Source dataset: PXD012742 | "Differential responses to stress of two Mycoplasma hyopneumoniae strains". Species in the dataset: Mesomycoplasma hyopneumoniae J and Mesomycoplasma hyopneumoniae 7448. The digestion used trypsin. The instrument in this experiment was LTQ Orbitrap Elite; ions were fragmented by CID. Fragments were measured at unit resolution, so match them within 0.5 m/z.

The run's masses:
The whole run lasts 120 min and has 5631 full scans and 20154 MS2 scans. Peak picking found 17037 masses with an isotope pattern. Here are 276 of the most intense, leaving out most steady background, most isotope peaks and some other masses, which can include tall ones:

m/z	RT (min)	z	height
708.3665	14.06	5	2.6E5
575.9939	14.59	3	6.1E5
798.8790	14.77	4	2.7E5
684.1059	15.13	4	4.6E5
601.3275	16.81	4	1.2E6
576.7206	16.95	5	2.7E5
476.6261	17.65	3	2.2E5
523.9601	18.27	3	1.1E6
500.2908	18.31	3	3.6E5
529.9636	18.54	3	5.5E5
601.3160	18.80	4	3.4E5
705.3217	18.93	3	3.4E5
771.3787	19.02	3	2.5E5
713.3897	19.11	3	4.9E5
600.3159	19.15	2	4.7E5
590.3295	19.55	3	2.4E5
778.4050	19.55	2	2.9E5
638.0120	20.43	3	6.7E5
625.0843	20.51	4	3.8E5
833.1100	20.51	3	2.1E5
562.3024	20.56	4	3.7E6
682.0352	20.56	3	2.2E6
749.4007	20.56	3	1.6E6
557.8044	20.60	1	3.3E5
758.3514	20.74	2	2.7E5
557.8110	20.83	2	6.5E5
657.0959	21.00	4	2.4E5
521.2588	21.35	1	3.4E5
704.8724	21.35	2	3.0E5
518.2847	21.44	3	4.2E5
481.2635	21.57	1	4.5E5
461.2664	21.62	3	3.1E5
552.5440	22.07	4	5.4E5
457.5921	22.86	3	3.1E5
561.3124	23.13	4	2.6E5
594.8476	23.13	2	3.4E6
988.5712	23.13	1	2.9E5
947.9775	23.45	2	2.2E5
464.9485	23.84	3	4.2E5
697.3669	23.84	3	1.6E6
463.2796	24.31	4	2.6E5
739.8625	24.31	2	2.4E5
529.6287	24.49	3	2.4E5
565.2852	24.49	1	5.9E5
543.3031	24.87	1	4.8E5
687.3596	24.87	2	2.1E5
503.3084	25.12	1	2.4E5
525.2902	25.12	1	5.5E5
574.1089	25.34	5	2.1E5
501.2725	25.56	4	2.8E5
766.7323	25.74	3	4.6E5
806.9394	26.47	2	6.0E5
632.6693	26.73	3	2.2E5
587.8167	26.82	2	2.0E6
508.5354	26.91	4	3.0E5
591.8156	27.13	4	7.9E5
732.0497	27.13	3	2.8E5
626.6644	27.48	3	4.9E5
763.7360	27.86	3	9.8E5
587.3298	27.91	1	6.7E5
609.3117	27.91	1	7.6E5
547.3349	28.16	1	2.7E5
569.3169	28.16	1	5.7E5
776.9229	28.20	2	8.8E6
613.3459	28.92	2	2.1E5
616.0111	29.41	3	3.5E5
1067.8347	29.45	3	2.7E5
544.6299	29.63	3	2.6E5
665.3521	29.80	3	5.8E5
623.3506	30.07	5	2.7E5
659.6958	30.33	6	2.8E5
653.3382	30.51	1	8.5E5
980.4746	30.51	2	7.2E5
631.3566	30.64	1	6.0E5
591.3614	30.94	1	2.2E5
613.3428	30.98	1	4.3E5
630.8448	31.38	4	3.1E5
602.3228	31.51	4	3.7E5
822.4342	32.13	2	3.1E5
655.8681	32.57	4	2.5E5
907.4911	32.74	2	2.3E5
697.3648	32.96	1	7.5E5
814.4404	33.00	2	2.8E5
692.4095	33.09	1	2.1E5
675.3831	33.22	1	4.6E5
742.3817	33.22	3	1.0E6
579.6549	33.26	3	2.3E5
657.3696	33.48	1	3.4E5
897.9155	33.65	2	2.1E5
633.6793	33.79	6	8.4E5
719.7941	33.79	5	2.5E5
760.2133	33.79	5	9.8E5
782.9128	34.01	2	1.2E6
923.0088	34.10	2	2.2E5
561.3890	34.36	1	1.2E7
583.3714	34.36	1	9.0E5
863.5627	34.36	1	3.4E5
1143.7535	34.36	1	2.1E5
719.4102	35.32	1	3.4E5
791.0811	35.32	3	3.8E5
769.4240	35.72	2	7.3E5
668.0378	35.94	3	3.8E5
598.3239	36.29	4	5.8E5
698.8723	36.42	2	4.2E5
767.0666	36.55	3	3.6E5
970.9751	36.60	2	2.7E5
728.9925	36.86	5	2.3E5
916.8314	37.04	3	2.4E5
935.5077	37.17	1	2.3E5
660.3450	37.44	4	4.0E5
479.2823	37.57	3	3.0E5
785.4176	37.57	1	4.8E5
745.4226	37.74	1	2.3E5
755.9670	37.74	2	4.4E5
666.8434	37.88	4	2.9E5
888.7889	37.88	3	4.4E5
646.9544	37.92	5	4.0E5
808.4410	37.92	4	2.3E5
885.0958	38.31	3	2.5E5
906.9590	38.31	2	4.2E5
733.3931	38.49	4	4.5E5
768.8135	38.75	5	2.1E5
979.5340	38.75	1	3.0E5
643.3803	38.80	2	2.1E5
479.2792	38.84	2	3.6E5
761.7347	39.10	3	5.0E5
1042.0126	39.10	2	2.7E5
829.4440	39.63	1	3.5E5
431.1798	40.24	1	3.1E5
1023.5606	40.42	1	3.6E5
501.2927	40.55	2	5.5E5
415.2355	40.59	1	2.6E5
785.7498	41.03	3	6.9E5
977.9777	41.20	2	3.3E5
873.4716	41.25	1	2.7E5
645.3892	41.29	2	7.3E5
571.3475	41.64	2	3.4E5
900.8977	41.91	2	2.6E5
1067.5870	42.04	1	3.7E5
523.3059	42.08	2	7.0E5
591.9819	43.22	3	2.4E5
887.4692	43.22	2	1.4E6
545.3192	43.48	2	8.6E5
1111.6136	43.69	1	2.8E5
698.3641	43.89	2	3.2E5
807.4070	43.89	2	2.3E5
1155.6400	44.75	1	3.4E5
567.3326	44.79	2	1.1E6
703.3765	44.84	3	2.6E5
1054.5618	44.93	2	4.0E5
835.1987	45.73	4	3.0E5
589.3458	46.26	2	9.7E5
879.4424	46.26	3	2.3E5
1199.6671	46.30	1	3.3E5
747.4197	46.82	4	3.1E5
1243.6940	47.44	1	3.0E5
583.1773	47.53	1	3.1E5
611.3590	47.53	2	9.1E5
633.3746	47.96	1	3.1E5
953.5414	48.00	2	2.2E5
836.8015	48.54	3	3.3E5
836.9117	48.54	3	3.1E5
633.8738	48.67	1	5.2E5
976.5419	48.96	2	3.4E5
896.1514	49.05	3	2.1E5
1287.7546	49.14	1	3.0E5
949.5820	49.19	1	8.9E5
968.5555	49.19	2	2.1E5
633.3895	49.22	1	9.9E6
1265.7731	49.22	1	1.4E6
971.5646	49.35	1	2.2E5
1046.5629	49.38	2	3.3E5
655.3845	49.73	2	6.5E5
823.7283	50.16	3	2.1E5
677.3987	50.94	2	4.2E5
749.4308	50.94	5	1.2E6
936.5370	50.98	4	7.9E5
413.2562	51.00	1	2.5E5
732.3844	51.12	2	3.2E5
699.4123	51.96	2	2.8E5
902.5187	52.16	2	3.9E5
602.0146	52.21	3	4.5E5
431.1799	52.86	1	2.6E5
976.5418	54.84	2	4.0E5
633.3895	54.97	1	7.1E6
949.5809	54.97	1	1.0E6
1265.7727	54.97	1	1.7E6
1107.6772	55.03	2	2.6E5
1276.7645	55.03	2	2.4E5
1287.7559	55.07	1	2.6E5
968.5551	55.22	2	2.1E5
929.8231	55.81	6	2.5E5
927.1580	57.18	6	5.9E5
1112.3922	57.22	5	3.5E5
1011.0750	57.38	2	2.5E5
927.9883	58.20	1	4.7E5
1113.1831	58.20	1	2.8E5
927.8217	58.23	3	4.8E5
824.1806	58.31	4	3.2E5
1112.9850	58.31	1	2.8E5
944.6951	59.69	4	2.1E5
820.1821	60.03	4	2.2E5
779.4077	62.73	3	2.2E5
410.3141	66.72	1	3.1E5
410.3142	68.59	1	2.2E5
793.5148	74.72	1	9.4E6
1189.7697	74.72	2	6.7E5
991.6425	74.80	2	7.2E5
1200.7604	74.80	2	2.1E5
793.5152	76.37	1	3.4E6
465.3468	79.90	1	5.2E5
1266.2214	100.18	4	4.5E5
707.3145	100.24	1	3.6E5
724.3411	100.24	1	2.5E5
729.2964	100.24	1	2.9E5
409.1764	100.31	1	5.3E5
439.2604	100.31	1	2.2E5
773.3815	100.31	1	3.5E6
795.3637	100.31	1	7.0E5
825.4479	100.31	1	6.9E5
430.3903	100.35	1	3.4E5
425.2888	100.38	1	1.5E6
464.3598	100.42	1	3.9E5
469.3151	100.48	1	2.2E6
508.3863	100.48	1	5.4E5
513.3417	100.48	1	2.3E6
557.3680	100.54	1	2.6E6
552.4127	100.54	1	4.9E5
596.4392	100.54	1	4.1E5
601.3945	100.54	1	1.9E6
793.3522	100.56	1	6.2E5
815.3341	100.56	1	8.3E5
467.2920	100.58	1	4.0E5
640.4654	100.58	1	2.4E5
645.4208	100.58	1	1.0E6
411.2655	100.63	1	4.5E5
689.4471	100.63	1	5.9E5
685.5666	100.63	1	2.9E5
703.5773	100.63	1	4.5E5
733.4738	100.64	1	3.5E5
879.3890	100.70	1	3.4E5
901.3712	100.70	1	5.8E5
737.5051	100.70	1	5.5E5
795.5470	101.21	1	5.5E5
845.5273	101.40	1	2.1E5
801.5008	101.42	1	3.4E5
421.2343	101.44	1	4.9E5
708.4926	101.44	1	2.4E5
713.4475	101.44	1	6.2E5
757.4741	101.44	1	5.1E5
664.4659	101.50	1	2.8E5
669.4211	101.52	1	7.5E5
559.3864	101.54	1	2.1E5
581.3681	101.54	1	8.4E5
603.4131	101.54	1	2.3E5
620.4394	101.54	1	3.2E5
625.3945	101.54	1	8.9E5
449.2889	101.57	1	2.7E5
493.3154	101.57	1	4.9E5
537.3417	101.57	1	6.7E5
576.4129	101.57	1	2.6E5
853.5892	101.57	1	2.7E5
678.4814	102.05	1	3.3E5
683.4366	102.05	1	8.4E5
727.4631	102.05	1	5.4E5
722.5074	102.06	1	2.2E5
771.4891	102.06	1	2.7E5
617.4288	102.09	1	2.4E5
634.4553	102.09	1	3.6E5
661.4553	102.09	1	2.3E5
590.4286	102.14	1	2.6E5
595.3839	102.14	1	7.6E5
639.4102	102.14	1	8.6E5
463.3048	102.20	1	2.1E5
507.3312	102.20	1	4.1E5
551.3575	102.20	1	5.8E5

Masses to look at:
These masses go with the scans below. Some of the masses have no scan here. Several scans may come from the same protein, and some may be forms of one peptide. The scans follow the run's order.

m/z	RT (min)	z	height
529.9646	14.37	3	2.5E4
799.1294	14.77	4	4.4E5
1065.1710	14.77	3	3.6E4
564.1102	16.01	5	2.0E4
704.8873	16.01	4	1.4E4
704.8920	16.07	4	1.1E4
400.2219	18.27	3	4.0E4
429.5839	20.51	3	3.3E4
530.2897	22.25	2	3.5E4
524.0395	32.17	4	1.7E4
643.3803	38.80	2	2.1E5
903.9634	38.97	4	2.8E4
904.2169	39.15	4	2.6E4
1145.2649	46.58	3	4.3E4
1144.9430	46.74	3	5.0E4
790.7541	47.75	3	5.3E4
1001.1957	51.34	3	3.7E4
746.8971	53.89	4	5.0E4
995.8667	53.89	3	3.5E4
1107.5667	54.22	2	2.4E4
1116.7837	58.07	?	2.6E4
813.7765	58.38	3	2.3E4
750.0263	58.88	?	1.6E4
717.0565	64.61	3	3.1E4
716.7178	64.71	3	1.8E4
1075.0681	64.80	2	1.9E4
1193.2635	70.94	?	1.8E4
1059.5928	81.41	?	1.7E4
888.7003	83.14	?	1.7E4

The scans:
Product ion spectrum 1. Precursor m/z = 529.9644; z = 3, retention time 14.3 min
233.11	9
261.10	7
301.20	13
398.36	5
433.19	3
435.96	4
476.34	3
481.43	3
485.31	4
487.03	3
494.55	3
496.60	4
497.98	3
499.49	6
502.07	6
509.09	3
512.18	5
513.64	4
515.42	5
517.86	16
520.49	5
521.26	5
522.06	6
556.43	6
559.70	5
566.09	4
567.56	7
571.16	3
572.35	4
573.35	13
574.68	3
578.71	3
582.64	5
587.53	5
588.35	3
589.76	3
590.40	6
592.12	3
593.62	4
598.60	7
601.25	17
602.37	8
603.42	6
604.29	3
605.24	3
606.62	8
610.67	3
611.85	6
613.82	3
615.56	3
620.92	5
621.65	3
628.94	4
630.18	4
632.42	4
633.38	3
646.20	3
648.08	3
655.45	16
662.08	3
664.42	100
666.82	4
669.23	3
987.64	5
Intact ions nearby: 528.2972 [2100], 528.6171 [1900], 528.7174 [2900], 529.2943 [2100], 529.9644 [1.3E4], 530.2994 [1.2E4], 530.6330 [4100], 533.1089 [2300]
Interpretation: FISEIKPATPASQAK (confident, 99%)
From: PB1 domain-containing protein (MHP7448_0662, Q4A765)
Fragment ions: 233.11 -> a2, 261.10 -> b2, 301.20 -> y6++, 433.19 -> y4, 572.35 -> b5-H2O, 573.35 -> b5-NH3, 590.40 -> b5, 601.25 -> y6, 602.37 -> y6 isotope, 655.45 -> y13-H2O++, 664.42 -> y13++, 987.64 -> b9

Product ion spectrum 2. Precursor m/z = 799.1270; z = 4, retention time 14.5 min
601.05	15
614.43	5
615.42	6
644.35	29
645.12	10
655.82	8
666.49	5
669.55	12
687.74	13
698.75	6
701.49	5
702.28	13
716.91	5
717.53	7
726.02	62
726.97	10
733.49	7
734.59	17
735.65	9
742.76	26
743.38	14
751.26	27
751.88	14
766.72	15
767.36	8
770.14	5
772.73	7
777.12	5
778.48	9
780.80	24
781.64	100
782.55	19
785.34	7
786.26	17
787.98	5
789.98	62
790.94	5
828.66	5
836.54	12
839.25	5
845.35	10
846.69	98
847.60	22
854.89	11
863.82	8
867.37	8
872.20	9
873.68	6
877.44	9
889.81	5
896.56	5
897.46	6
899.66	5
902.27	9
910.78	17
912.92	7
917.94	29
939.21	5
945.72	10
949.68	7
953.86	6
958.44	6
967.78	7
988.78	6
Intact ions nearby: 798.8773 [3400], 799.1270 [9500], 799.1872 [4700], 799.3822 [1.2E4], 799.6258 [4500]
Interpretation: SKLEN(+0.98)ENQSDNNQIQYSPSTHSLTTNSR (doubtful, 20%) or SKLENENQSDNN(+0.98)QIQYSPSTHSLTTNSR (doubtful, 15%) or SKLENENQSDN(+0.98)NQIQYSPSTHSLTTNSR (doubtful, 10%) or SKLENEN(+0.98)QSDNNQIQYSPSTHSLTTNSR (doubtful, 10%)
The peaks do not settle the modification site.
From: PB1 domain-containing protein (MHP7448_0662, Q4A765), if the peptide is right
Fragment ions for the first candidate: 687.74 -> b12++, 702.28 -> b6, 726.02 -> y13++, 751.88 -> b13++, 778.48 -> y7, 789.98 -> y14++, 846.69 -> y15++, 910.78 -> y16++

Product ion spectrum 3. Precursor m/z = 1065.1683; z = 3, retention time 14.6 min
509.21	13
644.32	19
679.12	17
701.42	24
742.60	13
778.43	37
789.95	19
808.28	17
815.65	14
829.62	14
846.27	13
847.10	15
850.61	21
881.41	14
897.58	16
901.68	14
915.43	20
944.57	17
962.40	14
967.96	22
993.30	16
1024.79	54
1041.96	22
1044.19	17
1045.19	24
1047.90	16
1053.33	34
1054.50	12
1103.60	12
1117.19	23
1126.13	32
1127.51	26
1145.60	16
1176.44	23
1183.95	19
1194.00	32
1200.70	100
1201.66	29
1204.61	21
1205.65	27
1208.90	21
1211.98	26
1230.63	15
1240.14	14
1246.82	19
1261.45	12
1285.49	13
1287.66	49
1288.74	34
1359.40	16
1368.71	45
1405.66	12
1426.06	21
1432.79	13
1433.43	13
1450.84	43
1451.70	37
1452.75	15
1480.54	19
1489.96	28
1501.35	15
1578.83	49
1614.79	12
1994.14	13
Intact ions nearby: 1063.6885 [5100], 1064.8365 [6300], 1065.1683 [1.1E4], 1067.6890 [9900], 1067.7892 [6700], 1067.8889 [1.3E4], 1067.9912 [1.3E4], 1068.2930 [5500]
Interpretation: SKLENENQSDNN(+0.98)QIQYSPSTHSLTTNSR (tentative, 40%) or SKLENENQSDNNQ(+0.98)IQYSPSTHSLTTNSR (doubtful, 25%) or SKLENENQSDN(+0.98)NQIQYSPSTHSLTTNSR (doubtful, 15%) or SKLENENQSDNNQIQ(+0.98)YSPSTHSLTTNSR (doubtful, 5%)
The peaks do not settle the modification site.
From: PB1 domain-containing protein (MHP7448_0662, Q4A765)
Fragment ions for the first candidate: 644.32 -> y12++, 701.42 -> b6, 778.43 -> y7, 789.95 -> y14++, 808.28 -> b14++, 897.58 -> y8-H2O, 901.68 -> y16-H2O++, 915.43 -> y8, 967.96 -> y17++, 1024.79 -> y18++, 1103.60 -> y10, 1117.19 -> y20-H2O++, 1126.13 -> y20++, 1127.51 -> b10-H2O, 1145.60 -> b10, 1200.70 -> y11, 1201.66 -> y11 isotope, 1208.90 -> b21++, 1287.66 -> y12, 1288.74 -> y12 isotope, 1359.40 -> b24++, 1368.71 -> y24++, 1432.79 -> y13-H2O, 1433.43 -> y25++, 1450.84 -> y13, 1451.70 -> y13 isotope, 1489.96 -> y26++, 1501.35 -> b27-H2O++, 1578.83 -> y14

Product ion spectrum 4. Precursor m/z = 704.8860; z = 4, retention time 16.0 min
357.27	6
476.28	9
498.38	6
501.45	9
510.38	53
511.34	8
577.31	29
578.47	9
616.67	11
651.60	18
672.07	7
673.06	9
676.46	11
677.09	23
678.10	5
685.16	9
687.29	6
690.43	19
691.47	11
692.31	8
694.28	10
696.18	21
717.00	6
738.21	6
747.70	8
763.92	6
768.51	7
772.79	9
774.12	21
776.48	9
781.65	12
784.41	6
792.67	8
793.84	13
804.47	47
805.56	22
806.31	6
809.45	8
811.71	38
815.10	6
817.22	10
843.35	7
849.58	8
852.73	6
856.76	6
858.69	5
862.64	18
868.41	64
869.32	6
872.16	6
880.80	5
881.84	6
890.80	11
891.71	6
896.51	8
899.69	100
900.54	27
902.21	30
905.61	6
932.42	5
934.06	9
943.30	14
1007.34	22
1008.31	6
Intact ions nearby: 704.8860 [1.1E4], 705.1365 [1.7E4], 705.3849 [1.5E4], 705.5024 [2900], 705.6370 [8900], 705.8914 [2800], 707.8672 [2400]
Interpretation: ITGILKENTSQAKSNPDSKNLTSLTR (confident, 99%)
From: PB1 domain-containing protein (MHP7448_0662, Q4A765)
Fragment ions: 476.28 -> y4, 498.38 -> b5, 510.38 -> y9++, 577.31 -> y5, 578.47 -> y5 isotope, 616.67 -> y17+++ or y11++, 690.43 -> y6, 691.47 -> y6 isotope, 717.00 -> y13++, 747.70 -> b21+++, 793.84 -> b15++, 804.47 -> y7, 805.56 -> y7 isotope, 811.71 -> y22+++, 868.41 -> y24+++, 899.69 -> b17++, 902.21 -> y25+++, 932.42 -> y8, 934.06 -> b18-H2O++, 943.30 -> b18++, 1007.34 -> b19++

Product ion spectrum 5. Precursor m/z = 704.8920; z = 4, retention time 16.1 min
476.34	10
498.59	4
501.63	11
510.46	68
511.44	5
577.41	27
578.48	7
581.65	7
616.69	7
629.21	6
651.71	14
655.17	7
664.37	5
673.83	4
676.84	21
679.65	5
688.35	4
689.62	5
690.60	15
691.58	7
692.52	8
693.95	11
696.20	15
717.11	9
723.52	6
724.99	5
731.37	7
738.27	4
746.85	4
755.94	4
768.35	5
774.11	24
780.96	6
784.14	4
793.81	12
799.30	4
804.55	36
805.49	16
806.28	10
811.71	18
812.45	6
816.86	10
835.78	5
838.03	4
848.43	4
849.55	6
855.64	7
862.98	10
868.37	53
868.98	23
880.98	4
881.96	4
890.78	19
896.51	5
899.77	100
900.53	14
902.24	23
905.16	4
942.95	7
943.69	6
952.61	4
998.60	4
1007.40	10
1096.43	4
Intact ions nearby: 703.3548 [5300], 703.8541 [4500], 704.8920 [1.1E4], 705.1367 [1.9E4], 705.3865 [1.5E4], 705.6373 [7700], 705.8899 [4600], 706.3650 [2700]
Same precursor as scan 4 and at about the same time. Recurring here: scan 4's y5, y6, y7, y9++, y13++, y22+++, y24+++ and y25+++.
Interpretation: ITGILKENTSQAKSNPDSKNLTSLTR (confident, 99%)
From: PB1 domain-containing protein (MHP7448_0662, Q4A765)
Fragment ions: 476.34 -> y4, 510.46 -> y9++, 577.41 -> y5, 578.48 -> y5 isotope, 690.60 -> y6, 691.58 -> y6 isotope, 717.11 -> y13++, 774.11 -> y21+++, 793.81 -> b15++, 804.55 -> y7, 805.49 -> y7 isotope, 811.71 -> y22+++, 816.86 -> y15++, 868.37 -> y24+++, 890.78 -> b17-H2O++, 899.77 -> b17++, 902.24 -> y25+++, 952.61 -> b9-H2O, 1007.40 -> b19++

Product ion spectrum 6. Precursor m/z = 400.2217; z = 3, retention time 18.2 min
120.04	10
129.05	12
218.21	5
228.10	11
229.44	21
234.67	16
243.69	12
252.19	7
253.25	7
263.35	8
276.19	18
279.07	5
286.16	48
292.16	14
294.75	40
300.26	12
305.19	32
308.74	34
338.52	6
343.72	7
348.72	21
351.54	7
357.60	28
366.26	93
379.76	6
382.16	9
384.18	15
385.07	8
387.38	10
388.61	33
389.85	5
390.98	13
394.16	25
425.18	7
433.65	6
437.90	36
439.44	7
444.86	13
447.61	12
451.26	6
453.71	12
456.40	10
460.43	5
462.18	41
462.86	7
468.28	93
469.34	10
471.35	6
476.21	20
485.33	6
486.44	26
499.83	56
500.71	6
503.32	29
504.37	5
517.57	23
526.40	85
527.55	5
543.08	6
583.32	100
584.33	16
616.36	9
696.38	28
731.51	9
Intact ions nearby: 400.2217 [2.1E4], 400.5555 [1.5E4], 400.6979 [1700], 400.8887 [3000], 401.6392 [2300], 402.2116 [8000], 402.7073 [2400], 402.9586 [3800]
Interpretation: FKVQLDYSAK (confident, 99%)
From: PB1 domain-containing protein (MHP7448_0662, Q4A765)
Fragment ions: 120.04 -> imm F, 218.21 -> y2, 234.67 -> y4++, 252.19 -> b4++, 276.19 -> b2, 292.16 -> y5++, 305.19 -> y3, 308.74 -> b5++, 348.72 -> y6++, 366.26 -> b6++, 447.61 -> b7++, 451.26 -> y4-NH3, 462.18 -> y8++, 468.28 -> y4, 469.34 -> y4 isotope, 485.33 -> b4-H2O, 503.32 -> b4, 504.37 -> b4 isotope, 526.40 -> y9++, 583.32 -> y5, 584.33 -> y5 isotope, 616.36 -> b5, 696.38 -> y6, 731.51 -> b6

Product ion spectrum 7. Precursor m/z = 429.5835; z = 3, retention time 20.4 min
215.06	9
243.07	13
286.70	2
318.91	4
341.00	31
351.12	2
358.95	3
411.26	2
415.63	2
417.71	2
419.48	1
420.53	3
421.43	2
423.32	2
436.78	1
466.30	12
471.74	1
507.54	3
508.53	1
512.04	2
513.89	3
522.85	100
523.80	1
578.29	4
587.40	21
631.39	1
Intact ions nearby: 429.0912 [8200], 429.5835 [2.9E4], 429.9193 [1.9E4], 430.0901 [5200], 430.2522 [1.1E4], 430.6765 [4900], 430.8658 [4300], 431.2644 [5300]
Interpretation: LEITEEGLRVK (fairly confident, 95%)
From: PB1 domain-containing protein (MHP7448_0662, Q4A765)
Fragment ions: 215.06 -> a2, 243.07 -> b2, 351.12 -> y6++, 466.30 -> y8++, 513.89 -> y9-H2O++, 522.85 -> y9++, 578.29 -> y10-H2O++, 587.40 -> y10++

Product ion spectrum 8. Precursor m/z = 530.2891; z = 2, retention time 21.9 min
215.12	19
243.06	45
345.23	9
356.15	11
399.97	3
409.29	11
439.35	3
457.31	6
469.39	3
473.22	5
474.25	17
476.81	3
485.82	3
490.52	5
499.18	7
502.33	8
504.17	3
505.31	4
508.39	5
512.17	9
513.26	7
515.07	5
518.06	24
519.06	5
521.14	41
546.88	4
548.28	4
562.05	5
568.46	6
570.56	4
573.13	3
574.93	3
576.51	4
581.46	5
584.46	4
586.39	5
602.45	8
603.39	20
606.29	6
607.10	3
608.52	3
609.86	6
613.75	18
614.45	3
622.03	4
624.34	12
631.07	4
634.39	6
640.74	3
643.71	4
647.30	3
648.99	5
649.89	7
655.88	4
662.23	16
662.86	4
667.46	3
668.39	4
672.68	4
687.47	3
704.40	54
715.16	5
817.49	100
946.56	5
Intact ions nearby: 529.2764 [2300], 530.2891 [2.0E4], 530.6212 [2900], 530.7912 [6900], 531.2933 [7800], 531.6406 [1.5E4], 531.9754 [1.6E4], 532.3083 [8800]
Interpretation: LEITEEGLR (confident, 99%)
From: PB1 domain-containing protein (MHP7448_0662, Q4A765)
Fragment ions: 215.12 -> a2, 243.06 -> b2, 345.23 -> y3, 356.15 -> b3, 409.29 -> y7++, 439.35 -> b4-H2O, 474.25 -> y4, 521.14 -> precursor-H2O++, 603.39 -> y5, 704.40 -> y6, 817.49 -> y7, 946.56 -> y8

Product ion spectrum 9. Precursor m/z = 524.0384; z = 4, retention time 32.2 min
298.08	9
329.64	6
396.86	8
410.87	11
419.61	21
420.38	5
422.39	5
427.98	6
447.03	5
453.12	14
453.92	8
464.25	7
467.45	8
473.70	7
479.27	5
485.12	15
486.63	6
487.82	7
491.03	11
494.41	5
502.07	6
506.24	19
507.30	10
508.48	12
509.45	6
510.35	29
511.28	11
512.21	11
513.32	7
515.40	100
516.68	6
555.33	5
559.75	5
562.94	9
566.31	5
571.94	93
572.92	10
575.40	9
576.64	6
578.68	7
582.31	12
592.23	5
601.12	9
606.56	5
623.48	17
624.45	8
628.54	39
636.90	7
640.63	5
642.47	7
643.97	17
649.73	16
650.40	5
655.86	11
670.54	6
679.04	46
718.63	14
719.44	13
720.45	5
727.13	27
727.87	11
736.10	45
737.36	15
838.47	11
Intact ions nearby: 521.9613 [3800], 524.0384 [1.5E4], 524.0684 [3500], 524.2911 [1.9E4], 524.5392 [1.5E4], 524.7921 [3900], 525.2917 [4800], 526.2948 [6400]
Interpretation: (-17.03)-QREIINTLLKENPEREK (confident, 99%)
From: PB1 domain-containing protein (MHP7448_0662, Q4A765)
Fragment ions: 419.61 -> y10+++ or b7++, 453.12 -> y11+++, 467.45 -> b8-H2O++, 510.35 -> b4, 511.28 -> b4 isotope, 515.40 -> y8++, 571.94 -> y9++, 623.48 -> b5, 624.45 -> b5 isotope, 628.54 -> y10++, 679.04 -> y11++, 718.63 -> b12++, 736.10 -> y12++, 737.36 -> b6, 838.47 -> b7

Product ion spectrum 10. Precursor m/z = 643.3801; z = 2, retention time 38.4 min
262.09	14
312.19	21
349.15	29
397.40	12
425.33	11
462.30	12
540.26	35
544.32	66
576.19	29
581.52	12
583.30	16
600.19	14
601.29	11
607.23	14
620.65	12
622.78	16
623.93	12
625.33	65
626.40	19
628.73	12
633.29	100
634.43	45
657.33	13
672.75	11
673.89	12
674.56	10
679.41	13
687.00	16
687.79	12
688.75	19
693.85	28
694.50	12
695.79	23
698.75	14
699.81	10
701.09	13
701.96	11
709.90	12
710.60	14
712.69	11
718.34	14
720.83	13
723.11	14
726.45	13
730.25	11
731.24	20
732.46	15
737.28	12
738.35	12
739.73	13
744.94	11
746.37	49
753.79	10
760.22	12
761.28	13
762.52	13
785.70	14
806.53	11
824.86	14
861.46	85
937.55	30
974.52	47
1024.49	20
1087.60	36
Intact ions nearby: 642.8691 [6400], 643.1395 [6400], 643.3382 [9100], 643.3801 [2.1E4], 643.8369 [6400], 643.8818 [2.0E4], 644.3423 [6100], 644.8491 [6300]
Interpretation: VVLLDLGNLSSR (confident, 99%)
From: PB1 domain-containing protein (MHP7448_0662, Q4A765)
Fragment ions: 262.09 -> y2, 312.19 -> b3, 349.15 -> y3, 425.33 -> b4, 462.30 -> y4, 540.26 -> b5, 544.32 -> y10++, 576.19 -> y5, 633.29 -> y6, 746.37 -> y7, 806.53 -> b8-H2O, 861.46 -> y8, 937.55 -> b9, 974.52 -> y9, 1024.49 -> b10, 1087.60 -> y10

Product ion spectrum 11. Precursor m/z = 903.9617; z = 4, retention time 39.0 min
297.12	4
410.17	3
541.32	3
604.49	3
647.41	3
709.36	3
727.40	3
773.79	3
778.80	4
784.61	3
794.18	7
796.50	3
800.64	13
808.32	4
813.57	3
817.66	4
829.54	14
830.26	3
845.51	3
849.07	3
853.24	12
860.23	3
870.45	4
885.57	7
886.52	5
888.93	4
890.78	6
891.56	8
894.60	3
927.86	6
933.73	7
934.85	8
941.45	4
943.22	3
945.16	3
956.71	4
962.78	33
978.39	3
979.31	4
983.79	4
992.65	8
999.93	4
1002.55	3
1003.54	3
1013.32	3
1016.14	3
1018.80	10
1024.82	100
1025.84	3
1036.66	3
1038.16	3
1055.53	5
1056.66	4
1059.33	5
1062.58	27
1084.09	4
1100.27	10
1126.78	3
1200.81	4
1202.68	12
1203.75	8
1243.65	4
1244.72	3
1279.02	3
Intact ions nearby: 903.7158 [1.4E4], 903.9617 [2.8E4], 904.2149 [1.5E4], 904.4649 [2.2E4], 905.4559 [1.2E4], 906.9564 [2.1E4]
Interpretation: EGQLIWSQLASPQM(+15.99)ASPEPEKTKLEITEEGLR isolated at M+1 (tentative, 50%) or EGQLIWSQ(+0.98)LASPQM(+15.99)ASPEPEKTKLEITEEGLR (doubtful, 25%) or EGQLIWSQLASPQ(+0.98)M(+15.99)ASPEPEKTKLEITEEGLR (doubtful, 15%)
From: PB1 domain-containing protein (MHP7448_0662, Q4A765)
Fragment ions for the first candidate: 297.12 -> b3-H2O, 410.17 -> b4-H2O, 541.32 -> b5, 727.40 -> b6, 800.64 -> y21+++, 829.54 -> y22+++, 853.24 -> y23+++, 962.78 -> y26+++, 1024.82 -> y27+++, 1055.53 -> b9, 1062.58 -> y28+++, 1100.27 -> y29+++, 1126.78 -> b10, 1243.65 -> y22++

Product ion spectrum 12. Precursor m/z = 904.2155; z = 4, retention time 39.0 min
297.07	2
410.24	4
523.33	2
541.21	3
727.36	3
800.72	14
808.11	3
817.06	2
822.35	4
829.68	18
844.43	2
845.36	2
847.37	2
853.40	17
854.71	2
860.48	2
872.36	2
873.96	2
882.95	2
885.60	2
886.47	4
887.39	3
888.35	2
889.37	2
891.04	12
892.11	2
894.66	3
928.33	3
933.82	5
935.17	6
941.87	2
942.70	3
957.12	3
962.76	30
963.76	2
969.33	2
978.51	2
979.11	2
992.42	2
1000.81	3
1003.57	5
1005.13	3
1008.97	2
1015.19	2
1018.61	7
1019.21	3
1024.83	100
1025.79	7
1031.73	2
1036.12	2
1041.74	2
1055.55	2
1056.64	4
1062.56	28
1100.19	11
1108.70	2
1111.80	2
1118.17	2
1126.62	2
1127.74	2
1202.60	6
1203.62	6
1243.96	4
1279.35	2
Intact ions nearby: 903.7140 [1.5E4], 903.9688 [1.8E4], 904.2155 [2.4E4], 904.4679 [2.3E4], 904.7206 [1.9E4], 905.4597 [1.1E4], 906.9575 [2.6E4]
Interpretation: EGQLIWSQLASPQM(+15.99)ASPEPEKTKLEITEEGLR isolated at M+2 (fairly confident, 90%) or EGQLIWSQLASPQ(+0.98)M(+15.99)ASPEPEKTKLEITEEGLR isolated at M+1 (doubtful, 5%)
Either deamidation, or the instrument picked a heavier isotope.
From: PB1 domain-containing protein (MHP7448_0662, Q4A765)
Fragment ions for the first candidate: 297.07 -> b3-H2O, 410.24 -> b4-H2O, 523.33 -> b5-H2O, 541.21 -> b5, 727.36 -> b6, 800.72 -> y21+++, 829.68 -> y22+++, 853.40 -> y23+++, 891.04 -> y24+++, 935.17 -> y16++, 962.76 -> y26+++, 1024.83 -> y27+++, 1055.55 -> b9, 1062.56 -> y28+++, 1100.19 -> y29+++, 1126.62 -> b10, 1279.35 -> y23++

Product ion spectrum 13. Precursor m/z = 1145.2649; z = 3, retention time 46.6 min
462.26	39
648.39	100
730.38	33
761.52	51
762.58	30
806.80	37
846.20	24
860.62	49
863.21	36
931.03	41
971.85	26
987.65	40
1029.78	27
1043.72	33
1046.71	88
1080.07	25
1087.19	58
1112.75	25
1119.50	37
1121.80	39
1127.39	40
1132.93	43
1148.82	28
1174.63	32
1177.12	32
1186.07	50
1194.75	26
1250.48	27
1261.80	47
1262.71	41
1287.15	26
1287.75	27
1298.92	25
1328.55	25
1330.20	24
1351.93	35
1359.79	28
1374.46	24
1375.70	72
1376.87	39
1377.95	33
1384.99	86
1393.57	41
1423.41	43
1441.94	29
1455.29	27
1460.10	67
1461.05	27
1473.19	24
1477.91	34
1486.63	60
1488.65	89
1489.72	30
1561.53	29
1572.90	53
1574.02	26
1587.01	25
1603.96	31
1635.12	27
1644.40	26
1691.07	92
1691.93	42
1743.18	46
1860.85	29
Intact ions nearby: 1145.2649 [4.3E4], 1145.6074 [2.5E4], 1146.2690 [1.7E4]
Interpretation: LGTSVGSLKTEGETVLGISN(+0.98)NNSQGEVLWTTIK (tentative, 45%) or LGTSVGSLKTEGETVLGISNNNSQGEVLWTTIK isolated at M+1 (doubtful, 25%) or LGTSVGSLKTEGETVLGISNN(+0.98)NSQGEVLWTTIK (doubtful, 10%) or LGTSVGSLKTEGETVLGISNNN(+0.98)SQGEVLWTTIK (doubtful, 5%)
Either deamidation, or the instrument picked a heavier isotope.
From: PB1 domain-containing protein (MHP7448_0662, Q4A765)
Fragment ions for the first candidate: 462.26 -> y4, 648.39 -> y5, 730.38 -> b15++, 761.52 -> y6, 762.58 -> y6 isotope, 860.62 -> y7, 863.21 -> b18-H2O++, 1046.71 -> y9, 1087.19 -> b22++, 1112.75 -> b12-H2O, 1121.80 -> b23-H2O++, 1174.63 -> y10, 1194.75 -> b24++, 1261.80 -> y11, 1262.71 -> y11 isotope, 1328.55 -> b27-H2O++ or b27-NH3++, 1375.70 -> y12, 1376.87 -> y12 isotope, 1441.94 -> b15-H2O, 1488.65 -> y28++, 1572.90 -> b16, 1574.02 -> b16 isotope, 1644.40 -> b32++, 1691.93 -> y15, 1743.18 -> b18

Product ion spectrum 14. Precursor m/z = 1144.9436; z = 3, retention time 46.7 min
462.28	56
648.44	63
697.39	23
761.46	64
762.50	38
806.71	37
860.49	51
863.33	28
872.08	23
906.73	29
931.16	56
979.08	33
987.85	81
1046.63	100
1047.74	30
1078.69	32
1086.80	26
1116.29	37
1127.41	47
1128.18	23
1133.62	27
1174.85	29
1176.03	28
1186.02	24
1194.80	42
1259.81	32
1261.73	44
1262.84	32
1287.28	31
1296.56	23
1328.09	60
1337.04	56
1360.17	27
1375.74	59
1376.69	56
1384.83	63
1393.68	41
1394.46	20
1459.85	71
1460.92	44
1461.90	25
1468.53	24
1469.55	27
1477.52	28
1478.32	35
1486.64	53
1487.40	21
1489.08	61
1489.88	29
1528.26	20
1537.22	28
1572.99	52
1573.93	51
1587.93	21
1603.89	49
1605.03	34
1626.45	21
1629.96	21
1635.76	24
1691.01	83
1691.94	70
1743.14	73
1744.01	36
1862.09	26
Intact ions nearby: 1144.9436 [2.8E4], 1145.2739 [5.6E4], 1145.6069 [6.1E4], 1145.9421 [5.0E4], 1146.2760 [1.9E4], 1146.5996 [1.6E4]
Interpretation: LGTSVGSLKTEGETVLGISNNNSQGEVLWTTIK (confident, 99%)
From: PB1 domain-containing protein (MHP7448_0662, Q4A765)
Fragment ions: 462.28 -> y4, 648.44 -> y5, 697.39 -> b8-H2O, 761.46 -> y6, 762.50 -> y6 isotope, 860.49 -> y7, 863.33 -> b18-H2O++ or b18-NH3++, 872.08 -> b18++, 906.73 -> b19-H2O++, 931.16 -> y17++, 987.85 -> y18++, 1046.63 -> y9, 1047.74 -> y9 isotope, 1086.80 -> b22++, 1174.85 -> y10, 1259.81 -> b13, 1261.73 -> y11, 1262.84 -> y11 isotope, 1287.28 -> b26++, 1337.04 -> b27++, 1360.17 -> y25++, 1375.74 -> y12, 1376.69 -> y12 isotope, 1393.68 -> b28++, 1459.85 -> b15 or y27++, 1477.52 -> b29-H2O++, 1486.64 -> b29++, 1537.22 -> b30++, 1572.99 -> b16, 1573.93 -> b16 isotope, 1603.89 -> y14, 1605.03 -> y14 isotope, 1629.96 -> b17, 1691.01 -> y15, 1691.94 -> y15 isotope, 1743.14 -> b18, 1744.01 -> b18 isotope

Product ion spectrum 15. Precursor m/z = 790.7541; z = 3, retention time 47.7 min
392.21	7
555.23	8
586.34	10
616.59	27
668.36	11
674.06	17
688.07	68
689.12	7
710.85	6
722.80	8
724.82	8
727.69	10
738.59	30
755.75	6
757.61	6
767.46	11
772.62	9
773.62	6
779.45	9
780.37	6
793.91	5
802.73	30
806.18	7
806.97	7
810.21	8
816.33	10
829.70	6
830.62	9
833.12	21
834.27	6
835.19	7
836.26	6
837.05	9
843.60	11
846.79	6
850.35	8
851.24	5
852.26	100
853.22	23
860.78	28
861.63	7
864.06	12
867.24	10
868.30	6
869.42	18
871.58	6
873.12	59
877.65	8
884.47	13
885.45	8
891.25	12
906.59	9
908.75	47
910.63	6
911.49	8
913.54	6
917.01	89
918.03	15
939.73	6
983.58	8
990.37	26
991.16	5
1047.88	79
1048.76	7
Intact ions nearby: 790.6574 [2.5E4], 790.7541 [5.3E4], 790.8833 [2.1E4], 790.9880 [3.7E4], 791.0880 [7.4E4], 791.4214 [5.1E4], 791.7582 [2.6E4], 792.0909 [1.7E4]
Interpretation: YIDYLVQEDPVLLVDYTRR (confident, 99%)
From: PB1 domain-containing protein (MHP7448_0662, Q4A765)
Fragment ions: 392.21 -> b3, 555.23 -> b4, 616.59 -> y10++, 668.36 -> b5 or b11++, 674.06 -> y11++, 738.59 -> y12++, 767.46 -> b6, 772.62 -> b13-H2O++, 802.73 -> y13++, 852.26 -> y14++, 908.75 -> y15++, 990.37 -> y16++, 1047.88 -> y17++

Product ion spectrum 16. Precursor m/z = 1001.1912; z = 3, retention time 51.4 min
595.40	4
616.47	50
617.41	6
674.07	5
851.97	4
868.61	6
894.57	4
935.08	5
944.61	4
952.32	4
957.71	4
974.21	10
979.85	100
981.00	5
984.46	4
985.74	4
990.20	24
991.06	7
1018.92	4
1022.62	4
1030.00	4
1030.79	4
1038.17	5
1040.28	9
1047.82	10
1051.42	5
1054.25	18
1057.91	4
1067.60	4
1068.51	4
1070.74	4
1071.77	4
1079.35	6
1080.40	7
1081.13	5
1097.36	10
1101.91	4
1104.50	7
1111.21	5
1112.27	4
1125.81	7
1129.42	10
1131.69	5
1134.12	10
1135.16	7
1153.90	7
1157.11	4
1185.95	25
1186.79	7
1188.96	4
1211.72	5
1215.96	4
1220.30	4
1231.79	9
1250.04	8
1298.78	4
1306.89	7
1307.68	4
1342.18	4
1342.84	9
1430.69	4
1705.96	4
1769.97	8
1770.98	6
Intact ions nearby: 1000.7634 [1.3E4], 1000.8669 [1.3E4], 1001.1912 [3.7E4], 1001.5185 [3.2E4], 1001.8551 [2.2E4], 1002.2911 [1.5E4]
Interpretation: GLM(+15.99)ANKYIDYLVQEDPVLLVDYTRR isolated at M+1 (leaning, 65%) or GLM(+15.99)AN(+0.98)KYIDYLVQEDPVLLVDYTRR (doubtful, 10%) or GLM(+15.99)ANKYIDYLVQ(+0.98)EDPVLLVDYTRR (doubtful, 5%)
From: PB1 domain-containing protein (MHP7448_0662, Q4A765), if the peptide is right
Fragment ions for the first candidate: 595.40 -> y4, 616.47 -> y10++, 990.20 -> y16++, 1022.62 -> b9, 1040.28 -> b18++, 1047.82 -> y17++, 1104.50 -> y18++, 1185.95 -> y19++ or b10, 1231.79 -> y10, 1250.04 -> y20++, 1298.78 -> b11, 1306.89 -> y21++, 1769.97 -> b15, 1770.98 -> b15 isotope

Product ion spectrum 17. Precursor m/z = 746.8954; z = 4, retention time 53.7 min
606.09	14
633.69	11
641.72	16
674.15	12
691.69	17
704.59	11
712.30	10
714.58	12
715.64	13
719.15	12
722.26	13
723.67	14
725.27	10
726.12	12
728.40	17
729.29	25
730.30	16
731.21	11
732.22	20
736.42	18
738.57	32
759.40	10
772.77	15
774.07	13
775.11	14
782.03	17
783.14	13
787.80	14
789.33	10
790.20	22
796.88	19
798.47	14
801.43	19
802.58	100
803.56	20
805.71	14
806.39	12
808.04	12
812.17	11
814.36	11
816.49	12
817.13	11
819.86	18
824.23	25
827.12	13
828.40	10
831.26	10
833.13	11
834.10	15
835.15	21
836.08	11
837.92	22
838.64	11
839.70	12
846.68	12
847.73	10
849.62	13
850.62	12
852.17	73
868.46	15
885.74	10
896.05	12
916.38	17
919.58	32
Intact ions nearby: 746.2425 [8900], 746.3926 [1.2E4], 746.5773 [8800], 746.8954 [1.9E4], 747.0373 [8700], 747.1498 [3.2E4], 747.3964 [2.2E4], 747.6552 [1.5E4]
Interpretation: GLMANKYIDYLVQEDPVLLVDYTRR (tentative, 50%)
From: PB1 domain-containing protein (MHP7448_0662, Q4A765), if the peptide is right
Fragment ions: 738.57 -> y12++, 802.58 -> y13++, 852.17 -> y14++

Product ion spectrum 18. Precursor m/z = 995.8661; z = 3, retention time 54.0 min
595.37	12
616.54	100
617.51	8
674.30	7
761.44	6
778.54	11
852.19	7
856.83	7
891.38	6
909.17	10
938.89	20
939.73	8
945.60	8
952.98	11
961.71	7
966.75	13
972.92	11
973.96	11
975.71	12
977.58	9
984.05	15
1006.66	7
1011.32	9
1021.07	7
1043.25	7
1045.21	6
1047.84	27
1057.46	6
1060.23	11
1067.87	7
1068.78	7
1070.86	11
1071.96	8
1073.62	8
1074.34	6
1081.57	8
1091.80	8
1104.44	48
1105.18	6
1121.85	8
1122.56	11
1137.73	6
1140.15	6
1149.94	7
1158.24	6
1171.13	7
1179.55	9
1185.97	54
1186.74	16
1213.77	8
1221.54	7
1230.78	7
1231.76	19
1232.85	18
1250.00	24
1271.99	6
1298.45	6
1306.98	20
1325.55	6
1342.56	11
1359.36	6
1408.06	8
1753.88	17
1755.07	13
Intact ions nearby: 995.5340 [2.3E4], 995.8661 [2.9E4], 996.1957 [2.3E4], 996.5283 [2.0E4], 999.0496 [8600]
Interpretation: GLMANKYIDYLVQ(+0.98)EDPVLLVDYTRR (tentative, 50%) or GLMANKYIDYLVQEDPVLLVDYTRR isolated at M+1 (tentative, 40%)
Either deamidation, or the instrument picked a heavier isotope.
From: PB1 domain-containing protein (MHP7448_0662, Q4A765)
Fragment ions for the first candidate: 595.37 -> y4, 616.54 -> y10++, 761.44 -> b7-NH3, 778.54 -> b7, 891.38 -> b8, 909.17 -> y15++, 1006.66 -> b9, 1104.44 -> y18++, 1185.97 -> y19++, 1213.77 -> y10-H2O, 1231.76 -> y10, 1232.85 -> y10 isotope, 1250.00 -> y20++, 1298.45 -> y21-H2O++, 1342.56 -> y22++

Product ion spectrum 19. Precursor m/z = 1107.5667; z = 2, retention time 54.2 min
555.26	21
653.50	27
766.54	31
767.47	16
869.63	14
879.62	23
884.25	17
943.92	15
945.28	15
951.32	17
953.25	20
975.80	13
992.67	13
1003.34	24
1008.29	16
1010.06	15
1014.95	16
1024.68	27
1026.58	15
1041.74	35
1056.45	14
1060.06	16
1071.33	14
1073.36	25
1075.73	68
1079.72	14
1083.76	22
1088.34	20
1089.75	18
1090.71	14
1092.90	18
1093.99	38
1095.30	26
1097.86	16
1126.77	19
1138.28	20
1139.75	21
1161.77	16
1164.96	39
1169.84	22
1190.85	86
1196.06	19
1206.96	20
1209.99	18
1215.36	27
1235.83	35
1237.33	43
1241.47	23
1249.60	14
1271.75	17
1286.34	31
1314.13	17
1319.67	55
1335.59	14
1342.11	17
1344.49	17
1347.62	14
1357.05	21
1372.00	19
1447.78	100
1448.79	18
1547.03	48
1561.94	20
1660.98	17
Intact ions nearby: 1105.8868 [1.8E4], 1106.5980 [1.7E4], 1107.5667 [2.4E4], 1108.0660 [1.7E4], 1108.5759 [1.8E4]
Interpretation: YIDYLVQEDPVLLVDYTR (confident, 99%)
From: PB1 domain-containing protein (MHP7448_0662, Q4A765)
Fragment ions: 555.26 -> b4, 653.50 -> y5, 766.54 -> y6, 879.62 -> y7, 1024.68 -> b8, 1075.73 -> y9, 1139.75 -> b9, 1190.85 -> y10, 1319.67 -> y11, 1335.59 -> b11, 1447.78 -> y12, 1547.03 -> y13, 1561.94 -> b13, 1660.98 -> b14

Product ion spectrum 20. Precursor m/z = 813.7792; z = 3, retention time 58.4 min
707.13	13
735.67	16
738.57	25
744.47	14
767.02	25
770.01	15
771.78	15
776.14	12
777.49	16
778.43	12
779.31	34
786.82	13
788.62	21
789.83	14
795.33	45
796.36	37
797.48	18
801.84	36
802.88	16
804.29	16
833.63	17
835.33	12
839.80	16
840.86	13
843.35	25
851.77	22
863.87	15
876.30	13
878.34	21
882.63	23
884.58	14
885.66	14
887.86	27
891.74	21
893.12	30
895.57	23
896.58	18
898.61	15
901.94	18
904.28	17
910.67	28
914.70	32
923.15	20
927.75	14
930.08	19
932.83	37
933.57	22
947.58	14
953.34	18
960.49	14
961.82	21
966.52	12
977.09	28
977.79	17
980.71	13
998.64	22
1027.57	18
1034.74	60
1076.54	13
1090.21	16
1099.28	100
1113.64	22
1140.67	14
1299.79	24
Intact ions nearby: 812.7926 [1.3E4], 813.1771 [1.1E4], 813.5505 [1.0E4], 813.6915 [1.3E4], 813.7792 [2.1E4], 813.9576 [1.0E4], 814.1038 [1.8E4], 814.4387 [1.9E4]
Interpretation: NKEDSGLGLILWDFLVNSKYK (confident, 99%)
From: PB1 domain-containing protein (MHP7448_0662, Q4A765)
Fragment ions: 707.13 -> y11++, 738.57 -> y6, 744.47 -> b7, 795.33 -> b14++, 851.77 -> y7 or b15++, 914.70 -> b9, 977.09 -> y17++, 998.64 -> y8, 1027.57 -> b10, 1034.74 -> y18++, 1099.28 -> y19++, 1113.64 -> y9, 1140.67 -> b11, 1299.79 -> y10

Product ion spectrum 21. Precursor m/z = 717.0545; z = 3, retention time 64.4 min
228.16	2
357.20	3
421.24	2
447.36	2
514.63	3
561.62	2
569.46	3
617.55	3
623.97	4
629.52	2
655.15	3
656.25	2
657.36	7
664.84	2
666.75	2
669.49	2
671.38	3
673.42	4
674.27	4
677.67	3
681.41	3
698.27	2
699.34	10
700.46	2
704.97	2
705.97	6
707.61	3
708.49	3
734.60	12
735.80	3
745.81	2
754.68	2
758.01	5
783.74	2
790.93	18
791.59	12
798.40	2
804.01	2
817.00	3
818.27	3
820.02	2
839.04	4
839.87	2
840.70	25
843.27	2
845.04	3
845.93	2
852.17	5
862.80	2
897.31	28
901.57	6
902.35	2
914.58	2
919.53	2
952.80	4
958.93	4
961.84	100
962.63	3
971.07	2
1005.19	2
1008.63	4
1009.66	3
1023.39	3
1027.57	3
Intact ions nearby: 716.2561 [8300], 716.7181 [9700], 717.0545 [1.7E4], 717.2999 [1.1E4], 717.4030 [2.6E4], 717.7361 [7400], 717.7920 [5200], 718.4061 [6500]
Interpretation: NKEDSGLGLILWDFLVNSK isolated at M+1 (tentative, 45%) or N(+0.98)KEDSGLGLILWDFLVNSK (doubtful, 10%)
Either deamidation, or the instrument picked a heavier isotope.
From: PB1 domain-containing protein (MHP7448_0662, Q4A765), if the peptide is right
Fragment ions for the first candidate: 447.36 -> y4, 897.31 -> b9-NH3, 914.58 -> b9, 1027.57 -> b10

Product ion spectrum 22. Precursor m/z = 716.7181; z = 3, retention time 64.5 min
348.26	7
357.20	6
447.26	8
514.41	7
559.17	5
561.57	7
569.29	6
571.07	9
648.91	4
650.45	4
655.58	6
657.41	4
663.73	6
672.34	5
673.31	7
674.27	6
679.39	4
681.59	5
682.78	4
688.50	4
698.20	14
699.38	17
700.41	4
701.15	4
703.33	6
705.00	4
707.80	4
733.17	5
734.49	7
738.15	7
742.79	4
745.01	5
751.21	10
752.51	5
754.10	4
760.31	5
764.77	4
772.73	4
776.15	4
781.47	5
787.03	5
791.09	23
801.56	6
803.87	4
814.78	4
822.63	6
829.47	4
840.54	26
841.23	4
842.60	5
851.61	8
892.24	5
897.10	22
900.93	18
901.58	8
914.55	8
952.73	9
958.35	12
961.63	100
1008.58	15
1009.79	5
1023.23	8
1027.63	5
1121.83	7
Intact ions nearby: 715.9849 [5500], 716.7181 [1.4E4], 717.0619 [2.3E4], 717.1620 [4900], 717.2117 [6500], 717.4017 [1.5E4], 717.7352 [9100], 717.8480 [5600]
Relative to scan 20, the neutral mass is about 291.18 Da lighter. The peaks in common include scan 20's b9 and b10. Moved by the same mass: scan 20's y6 to 447.26 (y4 here), y10 to 1008.58 (y8 here).
Interpretation: NKEDSGLGLILWDFLVNSK (confident, 99%)
From: PB1 domain-containing protein (MHP7448_0662, Q4A765)
Fragment ions: 348.26 -> y3, 447.26 -> y4, 514.41 -> b10++, 571.07 -> b11++, 801.56 -> b8, 851.61 -> b15++, 900.93 -> b16++, 914.55 -> b9, 958.35 -> b17++, 1008.58 -> y8, 1027.63 -> b10

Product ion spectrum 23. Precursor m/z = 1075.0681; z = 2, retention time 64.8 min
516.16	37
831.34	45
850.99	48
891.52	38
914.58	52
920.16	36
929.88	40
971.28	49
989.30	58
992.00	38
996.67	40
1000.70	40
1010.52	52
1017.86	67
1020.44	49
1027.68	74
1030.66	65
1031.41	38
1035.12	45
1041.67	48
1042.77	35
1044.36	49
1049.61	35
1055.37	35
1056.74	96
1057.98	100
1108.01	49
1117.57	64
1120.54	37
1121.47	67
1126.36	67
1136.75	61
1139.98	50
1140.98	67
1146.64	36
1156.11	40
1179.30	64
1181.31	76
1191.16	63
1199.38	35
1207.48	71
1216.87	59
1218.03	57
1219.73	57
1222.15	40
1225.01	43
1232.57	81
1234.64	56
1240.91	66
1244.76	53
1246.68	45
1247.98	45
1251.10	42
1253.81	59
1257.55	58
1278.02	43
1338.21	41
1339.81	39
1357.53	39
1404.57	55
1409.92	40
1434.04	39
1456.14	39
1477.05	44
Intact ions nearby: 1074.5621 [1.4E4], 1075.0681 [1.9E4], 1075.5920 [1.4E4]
Interpretation: NKEDSGLGLILWDFLVNSK isolated at M+1 (tentative, 40%)
From: PB1 domain-containing protein (MHP7448_0662, Q4A765), if the peptide is right
Fragment ions: 1121.47 -> y9, 1234.64 -> y10, 1404.57 -> y12

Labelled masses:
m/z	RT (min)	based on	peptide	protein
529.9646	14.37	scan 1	FISEIKPATPASQAK	PB1 domain-containing protein (Q4A765)
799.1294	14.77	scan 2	SKLEN(+0.98)ENQSDNNQIQYSPSTHSLTTNSR (only a guess)	PB1 domain-containing protein (Q4A765), if the peptide is right
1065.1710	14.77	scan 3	SKLENENQSDNN(+0.98)QIQYSPSTHSLTTNSR (site uncertain)	PB1 domain-containing protein (Q4A765)
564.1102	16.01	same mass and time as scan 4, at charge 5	ITGILKENTSQAKSNPDSKNLTSLTR	PB1 domain-containing protein (Q4A765)
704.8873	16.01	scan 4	ITGILKENTSQAKSNPDSKNLTSLTR	PB1 domain-containing protein (Q4A765)
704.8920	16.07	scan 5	ITGILKENTSQAKSNPDSKNLTSLTR	PB1 domain-containing protein (Q4A765)
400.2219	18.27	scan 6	FKVQLDYSAK	PB1 domain-containing protein (Q4A765)
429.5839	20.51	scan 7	LEITEEGLRVK	PB1 domain-containing protein (Q4A765)
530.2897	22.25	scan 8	LEITEEGLR	PB1 domain-containing protein (Q4A765)
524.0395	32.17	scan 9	(-17.03)-QREIINTLLKENPEREK	PB1 domain-containing protein (Q4A765)
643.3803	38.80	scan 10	VVLLDLGNLSSR	PB1 domain-containing protein (Q4A765)
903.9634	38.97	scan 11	EGQLIWSQLASPQM(+15.99)ASPEPEKTKLEITEEGLR isolated at M+1 (modification uncertain)	PB1 domain-containing protein (Q4A765)
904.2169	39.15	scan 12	EGQLIWSQLASPQM(+15.99)ASPEPEKTKLEITEEGLR isolated at M+2	PB1 domain-containing protein (Q4A765)
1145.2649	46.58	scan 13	LGTSVGSLKTEGETVLGISN(+0.98)NNSQGEVLWTTIK (uncertain)	PB1 domain-containing protein (Q4A765)
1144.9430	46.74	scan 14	LGTSVGSLKTEGETVLGISNNNSQGEVLWTTIK	PB1 domain-containing protein (Q4A765)
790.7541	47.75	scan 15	YIDYLVQEDPVLLVDYTRR	PB1 domain-containing protein (Q4A765)
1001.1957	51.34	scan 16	GLM(+15.99)ANKYIDYLVQEDPVLLVDYTRR isolated at M+1 (uncertain)	PB1 domain-containing protein (Q4A765), if the peptide is right
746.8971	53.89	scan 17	GLMANKYIDYLVQEDPVLLVDYTRR (only a guess)	PB1 domain-containing protein (Q4A765), if the peptide is right
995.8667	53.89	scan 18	GLMANKYIDYLVQ(+0.98)EDPVLLVDYTRR (uncertain)	PB1 domain-containing protein (Q4A765)
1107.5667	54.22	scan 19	YIDYLVQEDPVLLVDYTR	PB1 domain-containing protein (Q4A765)
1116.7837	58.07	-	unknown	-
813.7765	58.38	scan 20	NKEDSGLGLILWDFLVNSKYK	PB1 domain-containing protein (Q4A765)
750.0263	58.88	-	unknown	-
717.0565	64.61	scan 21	NKEDSGLGLILWDFLVNSK isolated at M+1 (only a guess)	PB1 domain-containing protein (Q4A765), if the peptide is right
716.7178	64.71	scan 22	NKEDSGLGLILWDFLVNSK	PB1 domain-containing protein (Q4A765)
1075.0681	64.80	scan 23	NKEDSGLGLILWDFLVNSK isolated at M+1 (only a guess)	PB1 domain-containing protein (Q4A765), if the peptide is right
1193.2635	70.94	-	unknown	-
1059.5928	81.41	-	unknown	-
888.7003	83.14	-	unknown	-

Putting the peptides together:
- Scans 1, 3, 4, 5, 6, 7, 8, 9, 10, 11, 12, 13, 14, 15, 18, 19, 20 and 22: 15 peptides of PB1 domain-containing protein (MHP7448_0662, Q4A765). These scans cover residues 522-560, 654-668, 794-814, 836-861, 867-891, 899-932 and 1007-1067 of its 1213 residues. Scans 2, 16, 17, 21 and 23 may belong here too.